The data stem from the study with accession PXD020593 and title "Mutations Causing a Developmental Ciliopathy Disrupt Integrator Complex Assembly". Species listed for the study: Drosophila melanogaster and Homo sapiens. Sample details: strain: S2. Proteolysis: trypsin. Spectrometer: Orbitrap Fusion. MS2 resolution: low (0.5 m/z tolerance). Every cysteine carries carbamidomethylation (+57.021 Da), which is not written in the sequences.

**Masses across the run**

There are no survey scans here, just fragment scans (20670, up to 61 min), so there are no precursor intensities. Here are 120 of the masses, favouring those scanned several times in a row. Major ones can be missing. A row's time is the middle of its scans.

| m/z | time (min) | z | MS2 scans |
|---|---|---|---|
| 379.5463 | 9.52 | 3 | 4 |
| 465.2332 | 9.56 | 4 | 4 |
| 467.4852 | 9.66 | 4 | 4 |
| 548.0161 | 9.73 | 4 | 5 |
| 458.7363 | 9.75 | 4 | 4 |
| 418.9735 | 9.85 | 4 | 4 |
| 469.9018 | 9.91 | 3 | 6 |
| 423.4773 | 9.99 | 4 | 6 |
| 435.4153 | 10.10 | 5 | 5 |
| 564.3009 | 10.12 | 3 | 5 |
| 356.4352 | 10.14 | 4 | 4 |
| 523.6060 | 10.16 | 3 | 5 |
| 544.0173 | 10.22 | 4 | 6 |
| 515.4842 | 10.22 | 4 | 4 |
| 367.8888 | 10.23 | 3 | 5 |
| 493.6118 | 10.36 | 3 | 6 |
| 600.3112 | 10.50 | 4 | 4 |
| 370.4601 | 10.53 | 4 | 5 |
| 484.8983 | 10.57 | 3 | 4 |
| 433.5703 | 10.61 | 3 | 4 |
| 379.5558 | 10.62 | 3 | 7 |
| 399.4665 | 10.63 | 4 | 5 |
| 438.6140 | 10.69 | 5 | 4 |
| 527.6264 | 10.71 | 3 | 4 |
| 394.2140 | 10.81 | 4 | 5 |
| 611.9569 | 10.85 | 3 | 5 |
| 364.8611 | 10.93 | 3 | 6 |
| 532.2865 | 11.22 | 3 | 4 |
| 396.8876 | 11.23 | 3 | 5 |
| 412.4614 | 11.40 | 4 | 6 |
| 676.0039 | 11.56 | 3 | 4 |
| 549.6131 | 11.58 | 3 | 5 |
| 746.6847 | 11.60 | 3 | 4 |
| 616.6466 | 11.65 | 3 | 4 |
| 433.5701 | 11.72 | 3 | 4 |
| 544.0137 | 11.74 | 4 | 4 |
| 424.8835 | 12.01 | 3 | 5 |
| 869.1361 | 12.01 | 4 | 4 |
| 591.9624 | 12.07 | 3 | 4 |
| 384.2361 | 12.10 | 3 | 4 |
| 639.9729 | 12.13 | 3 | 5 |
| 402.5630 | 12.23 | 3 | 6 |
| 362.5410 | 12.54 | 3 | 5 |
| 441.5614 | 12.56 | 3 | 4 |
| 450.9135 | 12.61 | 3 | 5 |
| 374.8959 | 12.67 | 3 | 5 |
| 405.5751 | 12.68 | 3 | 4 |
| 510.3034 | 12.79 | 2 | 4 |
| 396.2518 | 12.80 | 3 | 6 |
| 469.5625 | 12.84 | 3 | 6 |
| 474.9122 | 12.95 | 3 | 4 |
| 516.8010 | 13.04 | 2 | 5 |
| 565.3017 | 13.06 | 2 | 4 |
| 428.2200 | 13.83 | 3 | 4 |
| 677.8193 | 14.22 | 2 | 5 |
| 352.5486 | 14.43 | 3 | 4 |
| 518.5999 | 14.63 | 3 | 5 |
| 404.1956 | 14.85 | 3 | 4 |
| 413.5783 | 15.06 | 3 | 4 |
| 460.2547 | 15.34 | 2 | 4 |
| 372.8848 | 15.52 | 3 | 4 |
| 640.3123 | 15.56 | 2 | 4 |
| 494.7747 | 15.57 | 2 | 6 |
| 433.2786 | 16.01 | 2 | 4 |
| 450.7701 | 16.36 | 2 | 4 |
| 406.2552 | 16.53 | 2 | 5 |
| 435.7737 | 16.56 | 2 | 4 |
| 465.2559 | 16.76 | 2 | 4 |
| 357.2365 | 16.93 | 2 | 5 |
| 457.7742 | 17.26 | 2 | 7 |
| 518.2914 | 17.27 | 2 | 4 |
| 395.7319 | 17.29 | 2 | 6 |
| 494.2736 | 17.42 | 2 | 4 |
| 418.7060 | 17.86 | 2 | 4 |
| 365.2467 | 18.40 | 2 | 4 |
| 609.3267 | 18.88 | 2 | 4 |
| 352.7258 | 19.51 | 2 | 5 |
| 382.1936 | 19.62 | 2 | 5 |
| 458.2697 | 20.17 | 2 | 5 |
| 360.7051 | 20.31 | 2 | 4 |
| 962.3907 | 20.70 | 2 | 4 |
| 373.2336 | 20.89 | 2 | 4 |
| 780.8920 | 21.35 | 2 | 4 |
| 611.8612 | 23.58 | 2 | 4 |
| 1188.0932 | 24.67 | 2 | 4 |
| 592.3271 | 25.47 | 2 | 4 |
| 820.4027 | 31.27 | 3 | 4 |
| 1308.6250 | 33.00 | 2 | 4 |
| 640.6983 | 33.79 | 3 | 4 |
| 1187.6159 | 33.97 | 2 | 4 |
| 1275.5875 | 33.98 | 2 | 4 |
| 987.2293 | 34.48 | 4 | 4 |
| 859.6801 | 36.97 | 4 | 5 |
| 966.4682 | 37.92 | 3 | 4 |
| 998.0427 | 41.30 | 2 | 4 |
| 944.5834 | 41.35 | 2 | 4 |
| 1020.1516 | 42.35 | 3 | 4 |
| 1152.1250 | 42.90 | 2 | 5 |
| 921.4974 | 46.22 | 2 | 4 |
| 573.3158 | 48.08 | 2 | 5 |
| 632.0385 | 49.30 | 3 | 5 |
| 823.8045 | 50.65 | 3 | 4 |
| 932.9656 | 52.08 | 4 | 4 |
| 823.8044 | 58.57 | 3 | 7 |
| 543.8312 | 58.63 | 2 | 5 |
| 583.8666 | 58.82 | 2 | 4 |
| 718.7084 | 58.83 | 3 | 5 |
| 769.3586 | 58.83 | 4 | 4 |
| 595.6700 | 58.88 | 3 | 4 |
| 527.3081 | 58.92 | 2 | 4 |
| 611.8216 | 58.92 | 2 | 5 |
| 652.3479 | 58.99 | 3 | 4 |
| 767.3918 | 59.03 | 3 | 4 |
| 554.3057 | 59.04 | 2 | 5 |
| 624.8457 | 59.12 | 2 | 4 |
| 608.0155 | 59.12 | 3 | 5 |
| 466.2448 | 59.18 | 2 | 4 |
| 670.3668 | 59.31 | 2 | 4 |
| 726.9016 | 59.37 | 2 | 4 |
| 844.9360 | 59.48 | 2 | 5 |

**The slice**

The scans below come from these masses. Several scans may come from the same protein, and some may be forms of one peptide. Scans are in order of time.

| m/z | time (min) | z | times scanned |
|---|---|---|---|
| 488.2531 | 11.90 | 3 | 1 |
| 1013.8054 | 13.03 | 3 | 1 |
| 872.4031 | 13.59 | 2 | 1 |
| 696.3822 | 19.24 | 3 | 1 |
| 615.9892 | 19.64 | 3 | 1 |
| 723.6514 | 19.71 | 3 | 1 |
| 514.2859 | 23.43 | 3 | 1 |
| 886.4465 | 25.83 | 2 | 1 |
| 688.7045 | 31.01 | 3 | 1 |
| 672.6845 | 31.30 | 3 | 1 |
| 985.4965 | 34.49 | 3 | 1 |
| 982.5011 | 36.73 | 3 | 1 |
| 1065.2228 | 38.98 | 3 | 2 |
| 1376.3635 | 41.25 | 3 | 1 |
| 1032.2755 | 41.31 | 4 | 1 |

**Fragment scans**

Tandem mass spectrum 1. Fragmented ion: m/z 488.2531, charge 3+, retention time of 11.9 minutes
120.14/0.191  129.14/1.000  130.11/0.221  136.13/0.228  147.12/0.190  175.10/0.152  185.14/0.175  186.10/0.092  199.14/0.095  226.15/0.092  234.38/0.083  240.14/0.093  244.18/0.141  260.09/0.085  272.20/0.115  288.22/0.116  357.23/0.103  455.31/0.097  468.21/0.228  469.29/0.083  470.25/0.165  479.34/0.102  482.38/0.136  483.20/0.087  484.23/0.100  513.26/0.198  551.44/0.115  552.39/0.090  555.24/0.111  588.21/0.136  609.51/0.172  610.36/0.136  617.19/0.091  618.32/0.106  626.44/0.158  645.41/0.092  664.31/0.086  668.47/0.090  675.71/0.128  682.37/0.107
Ion assignments: y(1) = 147.12; y(2) = 260.09; y(5) = 588.21; y(10) 2+ = 618.32; y(11) 2+ = 682.37; b(3) = 357.23; b(5) = 617.19; y(1)-H2O = 129.14; b(4)-H2O = 470.25; precursor-H2O 3+ = 482.38
ID: VKEMEEEAEKIK - 0.99
Source protein: Polyadenylate-binding protein 2 (Pabp2, Q7KNF2)

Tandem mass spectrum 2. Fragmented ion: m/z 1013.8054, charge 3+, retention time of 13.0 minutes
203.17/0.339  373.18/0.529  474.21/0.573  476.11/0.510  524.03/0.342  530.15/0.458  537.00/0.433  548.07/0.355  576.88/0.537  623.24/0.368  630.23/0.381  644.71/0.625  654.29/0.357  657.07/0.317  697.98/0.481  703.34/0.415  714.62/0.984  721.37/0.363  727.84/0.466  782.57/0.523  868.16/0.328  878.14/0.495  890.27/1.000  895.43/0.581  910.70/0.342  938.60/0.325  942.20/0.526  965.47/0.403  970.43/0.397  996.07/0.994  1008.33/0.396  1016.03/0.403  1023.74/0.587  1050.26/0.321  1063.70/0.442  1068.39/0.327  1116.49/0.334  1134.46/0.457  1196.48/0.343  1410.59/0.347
Ion assignments: y(7) = 721.37; y(9) = 895.43; y(16) = 1410.59; y(31) 2+ = 1196.48; b(4) = 474.21; b(10) = 890.27; b(12) 2+ = 524.03; b(16) 2+ = 644.71; b(29) 2+ = 1116.49; b(6)-H2O = 630.23
ID: RTTDSSAGGGGVGGGAGVGAGGASGAATSSSTSAAER - 0.90
Source protein: Protein phosphatase 1 regulatory subunit 12B (Mbs, M9NEB2)

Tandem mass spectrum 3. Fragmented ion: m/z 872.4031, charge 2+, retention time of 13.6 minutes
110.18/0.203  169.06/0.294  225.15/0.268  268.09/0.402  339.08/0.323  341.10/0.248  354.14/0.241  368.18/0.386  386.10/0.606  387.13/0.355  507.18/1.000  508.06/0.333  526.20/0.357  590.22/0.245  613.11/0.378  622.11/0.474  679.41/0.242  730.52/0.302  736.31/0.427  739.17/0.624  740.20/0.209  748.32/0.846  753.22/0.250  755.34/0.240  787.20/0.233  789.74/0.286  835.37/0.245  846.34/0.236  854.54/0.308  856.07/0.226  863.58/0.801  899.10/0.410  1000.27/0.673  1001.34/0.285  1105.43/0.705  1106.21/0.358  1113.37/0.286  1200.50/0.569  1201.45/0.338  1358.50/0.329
Ion assignments: y(5) = 507.18; y(6) = 622.11; y(7) = 736.31; y(8) = 899.10; y(9) = 1000.27; y(10) = 1113.37; y(11) = 1200.50; y(13) = 1358.50; y(14) 2+ = 748.32; b(3) = 386.10; y(15)-H2O 2+ = 789.74; b(3)-H2O = 368.18; b(5)-H2O = 526.20; b(6)-H2O = 613.11; precursor-H2O 2+ = 863.58; imm(H) = 110.18; y(5) isotope = 508.06; y(9) isotope = 1001.34; y(11) isotope = 1201.45
ID: FTHSASLTYNN[Deamidated]GSTSR - 0.98
Source protein: 205 kDa microtubule-associated protein (Map205, P23226)

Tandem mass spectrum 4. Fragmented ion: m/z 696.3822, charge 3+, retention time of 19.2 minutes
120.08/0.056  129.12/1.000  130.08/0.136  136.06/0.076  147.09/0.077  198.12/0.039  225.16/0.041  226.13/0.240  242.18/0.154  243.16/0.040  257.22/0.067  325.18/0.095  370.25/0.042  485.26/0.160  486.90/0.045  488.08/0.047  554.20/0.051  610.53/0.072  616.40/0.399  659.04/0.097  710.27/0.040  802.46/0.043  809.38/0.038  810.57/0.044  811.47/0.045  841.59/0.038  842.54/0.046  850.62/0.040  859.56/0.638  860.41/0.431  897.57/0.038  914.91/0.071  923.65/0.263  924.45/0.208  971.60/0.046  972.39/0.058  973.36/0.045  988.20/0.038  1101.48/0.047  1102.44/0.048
Ion assignments: y(1) = 147.09; y(4) = 554.20; y(5) = 710.27; y(6) = 809.38; y(7) = 972.39; y(7) 2+ = 486.90; y(8) = 1101.48; y(13) 2+ = 859.56; y(14) 2+ = 923.65; y(15) 3+ = 659.04; b(2) = 242.18; b(3) = 370.25; b(14) 2+ = 897.57; y(1)-H2O = 129.12; b(8)-NH3 2+ or b(8)-H2O 2+ = 485.26; imm(F) = 120.08; imm(Y) = 136.06; y(7) isotope = 973.36
ID: LKKPQVYEEYVRPYFK - 0.99
Source protein: Uncharacterized protein, isoform D (Dmel\CG31974, M9PDQ9)

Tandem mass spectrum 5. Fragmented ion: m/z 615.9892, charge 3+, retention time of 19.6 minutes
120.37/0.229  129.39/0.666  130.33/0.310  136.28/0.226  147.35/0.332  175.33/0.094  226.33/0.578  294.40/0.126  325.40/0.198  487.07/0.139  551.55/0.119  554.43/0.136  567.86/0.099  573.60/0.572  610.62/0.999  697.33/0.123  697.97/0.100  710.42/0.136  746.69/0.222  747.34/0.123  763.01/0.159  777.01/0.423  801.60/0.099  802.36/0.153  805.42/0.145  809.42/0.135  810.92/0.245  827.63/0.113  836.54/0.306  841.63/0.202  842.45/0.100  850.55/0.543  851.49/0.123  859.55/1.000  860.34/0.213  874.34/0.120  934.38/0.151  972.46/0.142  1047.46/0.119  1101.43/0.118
Relative to scan 4, this peptide measures about 241.18 Da lighter. Recurring here: that scan's y(1), y(4), y(5), y(6), y(7), y(7) 2+ and y(13) 2+. Shifted by that mass, divided by the ion's charge: scan 4's b(14) 2+ to 777.01 (b(12) 2+ here).
Ion assignments: y(1) = 147.35; y(2) = 294.40; y(4) = 554.43; y(5) = 710.42; y(6) = 809.42; y(7) = 972.46; y(7) 2+ = 487.07; y(8) 2+ = 551.55; y(10) 2+ = 697.33; y(11) 2+ = 747.34; y(12) 2+ = 810.92; y(13) 2+ = 859.55; y(13) 3+ = 573.60; b(2) = 226.33; b(7) = 874.34; b(12) 2+ = 777.01; b(13) 2+ = 850.55; y(1)-H2O = 129.39; b(13)-H2O 2+ = 841.63; imm(F) = 120.37; imm(Y) = 136.28
ID: KPQVYEEYVRPYFK - 0.99
Source protein: Uncharacterized protein, isoform D (Dmel\CG31974, M9PDQ9)

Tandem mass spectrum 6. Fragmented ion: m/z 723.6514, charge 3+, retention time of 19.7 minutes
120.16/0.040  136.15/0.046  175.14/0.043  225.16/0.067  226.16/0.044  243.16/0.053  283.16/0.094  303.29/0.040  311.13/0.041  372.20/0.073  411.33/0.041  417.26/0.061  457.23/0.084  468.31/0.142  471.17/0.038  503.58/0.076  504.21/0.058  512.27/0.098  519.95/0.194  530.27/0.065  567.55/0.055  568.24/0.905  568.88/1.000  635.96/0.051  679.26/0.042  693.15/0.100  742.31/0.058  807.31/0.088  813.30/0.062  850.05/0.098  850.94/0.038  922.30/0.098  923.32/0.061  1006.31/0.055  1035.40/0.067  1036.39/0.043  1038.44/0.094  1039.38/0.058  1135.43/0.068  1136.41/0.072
Ion assignments: y(1) = 175.14; y(3) = 417.26; y(4) = 530.27; y(5) = 693.15; y(6) = 807.31; y(7) = 922.30; y(8) = 1035.40; b(6) 2+ = 411.33; b(7) 2+ = 468.31; b(8) = 1006.31; b(8) 2+ = 503.58; b(9) 2+ = 567.55; y(4)-H2O = 512.27; y(7) isotope = 923.32; y(8) isotope = 1036.39
ID: [Acetyl]-MEHHEDNAQLDNYLQNR - 0.99
Source protein: 205 kDa microtubule-associated protein (Map205, P23226)

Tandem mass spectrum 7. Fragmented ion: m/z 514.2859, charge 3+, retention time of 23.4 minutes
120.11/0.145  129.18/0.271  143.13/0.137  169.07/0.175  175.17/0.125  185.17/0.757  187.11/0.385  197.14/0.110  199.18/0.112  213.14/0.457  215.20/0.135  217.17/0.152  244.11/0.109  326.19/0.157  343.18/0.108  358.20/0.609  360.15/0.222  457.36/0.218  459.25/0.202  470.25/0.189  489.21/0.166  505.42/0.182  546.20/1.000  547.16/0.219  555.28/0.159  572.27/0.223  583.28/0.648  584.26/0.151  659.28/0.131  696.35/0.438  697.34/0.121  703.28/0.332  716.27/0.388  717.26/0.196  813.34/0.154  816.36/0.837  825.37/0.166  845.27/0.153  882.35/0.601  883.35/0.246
Ion assignments: y(1) = 175.17; y(3) = 360.15; y(4) = 489.21; y(5) = 546.20; y(6) = 659.28; y(7) = 716.27; y(8) = 845.27; y(11) 2+ = 572.27; b(4) = 470.25; b(5) = 583.28; b(6) = 696.35; b(7) = 825.37; b(8) = 882.35; y(3)-NH3 = 343.18; a(5) = 555.28; y(5) isotope = 547.16; b(5) isotope = 584.26; b(6) isotope = 697.34; y(7) isotope = 717.26; b(8) isotope = 883.35
ID: RIEALLEGLGEANR - 0.99
Source protein: LD07728p (Dmel\CG6683, Q9VSL0)

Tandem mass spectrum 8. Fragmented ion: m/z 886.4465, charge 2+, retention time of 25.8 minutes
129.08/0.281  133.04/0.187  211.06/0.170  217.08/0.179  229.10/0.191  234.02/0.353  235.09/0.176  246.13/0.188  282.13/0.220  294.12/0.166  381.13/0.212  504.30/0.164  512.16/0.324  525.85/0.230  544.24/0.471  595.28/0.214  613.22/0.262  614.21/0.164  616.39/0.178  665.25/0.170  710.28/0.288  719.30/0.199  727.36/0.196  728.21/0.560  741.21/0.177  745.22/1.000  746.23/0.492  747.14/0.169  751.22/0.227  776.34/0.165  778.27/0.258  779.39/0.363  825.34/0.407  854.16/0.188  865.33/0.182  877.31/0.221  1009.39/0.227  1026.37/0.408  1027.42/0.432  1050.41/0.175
Ion assignments: no assignments
ID: unknown

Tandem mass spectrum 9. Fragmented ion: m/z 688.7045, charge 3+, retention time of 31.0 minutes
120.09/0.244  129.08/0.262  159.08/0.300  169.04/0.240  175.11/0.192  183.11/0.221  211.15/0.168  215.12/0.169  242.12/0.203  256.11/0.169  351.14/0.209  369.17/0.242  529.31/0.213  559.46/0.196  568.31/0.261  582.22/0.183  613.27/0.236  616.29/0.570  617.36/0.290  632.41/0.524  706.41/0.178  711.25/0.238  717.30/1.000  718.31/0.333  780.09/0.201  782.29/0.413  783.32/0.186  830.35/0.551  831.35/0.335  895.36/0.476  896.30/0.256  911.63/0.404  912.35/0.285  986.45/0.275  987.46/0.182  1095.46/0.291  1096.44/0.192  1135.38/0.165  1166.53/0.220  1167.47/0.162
Ion assignments: y(1) = 175.11; y(4) = 529.31; y(5) = 616.29; y(6) = 717.30; y(7) = 830.35; y(9) = 986.45; b(10) = 1135.38; b(10) 2+ = 568.31; y(8)-NH3 = 912.35; imm(W) = 159.08; y(5) isotope = 617.36; y(6) isotope = 718.31; y(7) isotope = 831.35; y(9) isotope = 987.46
ID: WNNHPTNLTGVLTSLLQR - 0.90
Source protein: Sex determination protein fruitless (fru, Q8IN81)

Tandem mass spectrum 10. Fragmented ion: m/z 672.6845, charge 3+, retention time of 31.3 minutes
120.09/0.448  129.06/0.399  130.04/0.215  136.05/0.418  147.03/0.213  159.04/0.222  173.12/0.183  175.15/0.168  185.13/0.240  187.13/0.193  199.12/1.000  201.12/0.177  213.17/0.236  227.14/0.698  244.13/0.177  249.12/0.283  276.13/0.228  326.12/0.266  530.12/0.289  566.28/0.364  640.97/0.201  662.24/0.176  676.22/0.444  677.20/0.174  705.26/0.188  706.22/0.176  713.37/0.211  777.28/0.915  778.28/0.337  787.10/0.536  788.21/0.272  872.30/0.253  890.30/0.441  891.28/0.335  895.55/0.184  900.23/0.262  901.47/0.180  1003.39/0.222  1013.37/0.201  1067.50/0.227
Ion assignments: y(1) = 147.03; y(2) = 276.13; y(6) = 676.22; y(7) = 777.28; y(8) = 890.30; y(9) = 1003.39; y(10) 2+ = 566.28; y(16) 2+ = 895.55; b(2) = 227.14; b(9) = 1013.37; y(1)-H2O = 129.06; y(8)-H2O = 872.30; b(13)-H2O 2+ = 705.26; a(2) = 199.12; y(6) isotope = 677.20; y(7) isotope = 778.28
ID: LLPDTTDEQLLTSALEEK - 0.99
Source protein: 205 kDa microtubule-associated protein (Map205, P23226)

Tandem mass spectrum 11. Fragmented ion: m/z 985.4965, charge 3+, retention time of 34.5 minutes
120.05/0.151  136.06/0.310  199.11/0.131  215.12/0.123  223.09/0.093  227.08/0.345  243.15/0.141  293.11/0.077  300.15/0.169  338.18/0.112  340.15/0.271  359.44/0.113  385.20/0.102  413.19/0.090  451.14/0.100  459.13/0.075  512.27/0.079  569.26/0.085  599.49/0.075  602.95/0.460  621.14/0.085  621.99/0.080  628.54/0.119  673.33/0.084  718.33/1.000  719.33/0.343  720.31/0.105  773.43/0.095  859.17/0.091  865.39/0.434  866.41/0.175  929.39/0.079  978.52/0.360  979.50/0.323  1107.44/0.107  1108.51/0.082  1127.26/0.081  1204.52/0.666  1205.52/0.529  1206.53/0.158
Ion assignments: y(2) = 338.18; y(3) = 451.14; y(5) = 621.14; y(6) = 718.33; y(7) = 865.39; y(8) = 978.52; y(9) = 1107.44; y(10) = 1204.52; y(10) 2+ = 602.95; b(2) = 243.15; b(3) = 300.15; b(4) = 413.19; b(5) = 512.27; b(10) 2+ = 569.26; a(2) = 215.12; a(4) = 385.20; imm(F) = 120.05; imm(Y) = 136.06; y(6) isotope = 719.33; y(7) isotope = 866.41; y(9) isotope = 1108.51; y(10) isotope = 1205.52
ID: LEGLVLTHCNFSSYEPELFPGLIYR - 0.99
Source protein: TATA-box-binding protein (Tbp, P20227)

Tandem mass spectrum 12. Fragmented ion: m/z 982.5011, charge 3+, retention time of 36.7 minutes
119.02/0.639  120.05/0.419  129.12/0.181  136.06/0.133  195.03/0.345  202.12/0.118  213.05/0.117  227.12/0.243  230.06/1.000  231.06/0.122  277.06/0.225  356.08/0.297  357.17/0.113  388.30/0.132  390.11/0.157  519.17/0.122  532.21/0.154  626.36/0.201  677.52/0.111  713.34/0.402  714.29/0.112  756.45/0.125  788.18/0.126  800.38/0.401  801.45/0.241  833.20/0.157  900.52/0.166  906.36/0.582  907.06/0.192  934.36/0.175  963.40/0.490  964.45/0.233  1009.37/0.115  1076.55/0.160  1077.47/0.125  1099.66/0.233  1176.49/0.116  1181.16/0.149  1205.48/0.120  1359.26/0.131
Ion assignments: y(3) = 388.30; y(3) 2+ = 195.03; y(6) = 713.34; y(7) = 800.38; y(8) = 963.40; y(9) = 1076.55; y(10) = 1205.48; y(19) 2+ = 1099.66; y(20) 2+ = 1181.16; y(23) 3+ = 906.36; b(2) = 230.06; b(2)-NH3 = 213.05; b(7)-NH3 = 788.18; a(2) = 202.12; imm(Y) = 136.06; y(6) isotope = 714.29; y(7) isotope = 801.45; y(8) isotope = 964.45; y(9) isotope = 1077.47
ID: TQPEEYGQETFLGLFELYSPEVLKK - 0.90
Source protein: GM06687p (Lint-1, Q95S76)

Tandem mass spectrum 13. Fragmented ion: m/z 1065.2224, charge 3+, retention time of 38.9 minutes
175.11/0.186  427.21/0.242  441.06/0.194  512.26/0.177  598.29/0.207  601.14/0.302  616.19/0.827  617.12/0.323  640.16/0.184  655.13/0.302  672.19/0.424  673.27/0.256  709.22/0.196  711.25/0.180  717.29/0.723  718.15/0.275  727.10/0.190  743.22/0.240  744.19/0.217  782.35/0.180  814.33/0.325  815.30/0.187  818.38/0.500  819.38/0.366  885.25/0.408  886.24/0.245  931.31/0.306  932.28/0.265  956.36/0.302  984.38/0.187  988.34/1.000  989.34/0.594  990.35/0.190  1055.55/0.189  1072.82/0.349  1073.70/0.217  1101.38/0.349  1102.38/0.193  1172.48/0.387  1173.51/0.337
Ion assignments: y(1) = 175.11; y(6) = 616.19; y(7) = 717.29; y(8) = 818.38; y(9) = 931.31; y(10) = 988.34; y(11) = 1101.38; y(12) = 1172.48; b(8) = 601.14; b(9) = 672.19; b(10) = 743.22; b(11) = 814.33; b(12) = 885.25; b(13) = 956.36; b(14) = 1055.55; b(6)-H2O = 441.06; y(6) isotope = 617.12; y(7) isotope = 718.15; b(11) isotope = 815.30; b(12) isotope = 886.24; y(10) isotope = 989.34; y(11) isotope = 1102.38; y(12) isotope = 1173.51
ID: SSAAAAAAAAAAAVAAAGGNVNAAAVALGLTTPTGGER - 0.90
Source protein: Sex determination protein fruitless (fru, Q8IN81)

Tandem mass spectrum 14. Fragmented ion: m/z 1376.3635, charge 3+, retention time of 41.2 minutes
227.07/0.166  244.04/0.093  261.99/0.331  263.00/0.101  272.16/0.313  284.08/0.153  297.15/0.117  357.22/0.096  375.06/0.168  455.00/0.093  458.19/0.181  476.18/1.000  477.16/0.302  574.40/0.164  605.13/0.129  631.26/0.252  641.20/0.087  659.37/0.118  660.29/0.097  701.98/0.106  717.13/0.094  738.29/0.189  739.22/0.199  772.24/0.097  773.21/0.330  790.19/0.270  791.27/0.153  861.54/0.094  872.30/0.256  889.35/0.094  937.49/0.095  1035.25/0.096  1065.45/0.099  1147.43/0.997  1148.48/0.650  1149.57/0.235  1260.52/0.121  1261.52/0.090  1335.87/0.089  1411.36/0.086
Ion assignments: y(2) = 272.16; y(4) = 476.18; y(6) = 738.29; y(10) = 1147.43; y(10) 2+ = 574.40; y(11) = 1260.52; y(11) 2+ = 631.26; y(19) 2+ = 1065.45; y(24) 2+ = 1335.87; b(2) = 261.99; b(3) = 375.06; b(5) = 605.13; b(7) = 790.19; b(8) = 889.35; b(2)-H2O = 244.04; b(7)-H2O = 772.24; b(7)-NH3 = 773.21; b(8)-NH3 = 872.30; b(9)-NH3 = 1035.25; y(4)-H2O or b(4)-H2O = 458.19; y(4) isotope = 477.16; b(7) isotope = 791.27; y(10) isotope = 1148.48; y(11) isotope = 1261.52
ID: TCITENAVYQYLSPELDKLQLESGILPAQIFDGFPR selected as M+1 - 0.55 / TCITENAVYQYLSPELDKLQ[Deamidated]LESGILPAQIFDGFPR - 0.10 / TCITENAVYQ[Deamidated]YLSPELDKLQLESGILPAQIFDGFPR - 0.10 / TCITENAVYQYLSPELDKLQLESGILPAQ[Deamidated]IFDGFPR - 0.05 / something unlisted - 0.20
Source protein: Uncharacterized protein, isoform D (Dmel\CG31974, M9PDQ9), if the peptide is right

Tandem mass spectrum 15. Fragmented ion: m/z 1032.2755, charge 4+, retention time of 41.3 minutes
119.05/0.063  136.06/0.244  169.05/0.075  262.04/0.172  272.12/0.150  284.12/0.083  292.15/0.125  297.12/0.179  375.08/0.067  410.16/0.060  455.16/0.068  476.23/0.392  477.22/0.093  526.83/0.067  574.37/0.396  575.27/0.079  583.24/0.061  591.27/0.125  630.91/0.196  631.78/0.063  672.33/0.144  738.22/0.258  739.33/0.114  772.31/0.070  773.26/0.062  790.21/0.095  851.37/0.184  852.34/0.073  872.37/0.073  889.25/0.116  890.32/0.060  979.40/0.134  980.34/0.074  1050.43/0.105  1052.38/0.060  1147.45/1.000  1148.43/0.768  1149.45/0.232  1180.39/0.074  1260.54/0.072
Ion assignments: y(2) = 272.12; y(4) = 476.23; y(5) = 591.27; y(6) = 738.22; y(7) = 851.37; y(8) = 979.40; y(9) = 1050.43; y(10) = 1147.45; y(10) 2+ = 574.37; y(11) = 1260.54; y(11) 2+ = 630.91; b(2) = 262.04; b(3) = 375.08; b(7) = 790.21; b(8) = 889.25; b(9) = 1052.38; b(9) 2+ = 526.83; b(10) = 1180.39; b(11) 2+ = 672.33; b(8)-NH3 = 872.37; imm(Y) = 136.06; y(4) isotope = 477.22; y(6) isotope = 739.33; y(7) isotope = 852.34; b(8) isotope = 890.32; y(8) isotope = 980.34; y(10) isotope = 1148.43
ID: TCITENAVYQYLSPELDKLQLESGILPAQIFDGFPR - 0.90
Source protein: Uncharacterized protein, isoform D (Dmel\CG31974, M9PDQ9)

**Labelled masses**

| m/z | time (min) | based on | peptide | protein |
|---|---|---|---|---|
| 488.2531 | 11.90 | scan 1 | VKEMEEEAEKIK | Pabp2 |
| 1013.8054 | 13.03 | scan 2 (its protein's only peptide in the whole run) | RTTDSSAGGGGVGGGAGVGAGGASGAATSSSTSAAER | Mbs (rests on one peptide) |
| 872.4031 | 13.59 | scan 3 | FTHSASLTYNN[Deamidated]GSTSR | Map205 |
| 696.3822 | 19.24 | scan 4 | LKKPQVYEEYVRPYFK | Uncharacterized protein, isoform D (M9PDQ9) |
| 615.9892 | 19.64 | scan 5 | KPQVYEEYVRPYFK | Uncharacterized protein, isoform D (M9PDQ9) |
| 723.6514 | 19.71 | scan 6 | [Acetyl]-MEHHEDNAQLDNYLQNR | Map205 |
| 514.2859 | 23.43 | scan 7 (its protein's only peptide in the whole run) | RIEALLEGLGEANR | LD07728p (Q9VSL0) (rests on one peptide) |
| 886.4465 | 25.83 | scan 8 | unassigned | - |
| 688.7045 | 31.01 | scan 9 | WNNHPTNLTGVLTSLLQR | fru |
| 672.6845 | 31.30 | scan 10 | LLPDTTDEQLLTSALEEK | Map205 |
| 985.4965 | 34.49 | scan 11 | LEGLVLTHCNFSSYEPELFPGLIYR | Tbp |
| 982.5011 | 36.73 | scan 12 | TQPEEYGQETFLGLFELYSPEVLKK | Lint-1 |
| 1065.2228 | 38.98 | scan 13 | SSAAAAAAAAAAAVAAAGGNVNAAAVALGLTTPTGGER | fru |
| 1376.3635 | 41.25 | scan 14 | TCITENAVYQYLSPELDKLQLESGILPAQIFDGFPR selected as M+1 (uncertain) | Uncharacterized protein, isoform D (M9PDQ9), if the peptide is right |
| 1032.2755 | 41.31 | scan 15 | TCITENAVYQYLSPELDKLQLESGILPAQIFDGFPR | Uncharacterized protein, isoform D (M9PDQ9) |

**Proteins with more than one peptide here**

- Scans 3, 6 and 10: 3 peptides of 205 kDa microtubule-associated protein (Map205, P23226). These scans cover residues 1-17, 716-733 and 1051-1066 of its 1185 residues.
- Scans 4, 5 and 15: 3 peptides of Uncharacterized protein, isoform D (Dmel\CG31974, M9PDQ9). These scans cover residues 83-118 and 182-197 of its 416 residues. Scan 14 may belong here too.
- Scans 9 and 13: 2 peptides of Sex determination protein fruitless (fru, Q8IN81). These scans cover residues 110-127 and 290-327 of its 955 residues.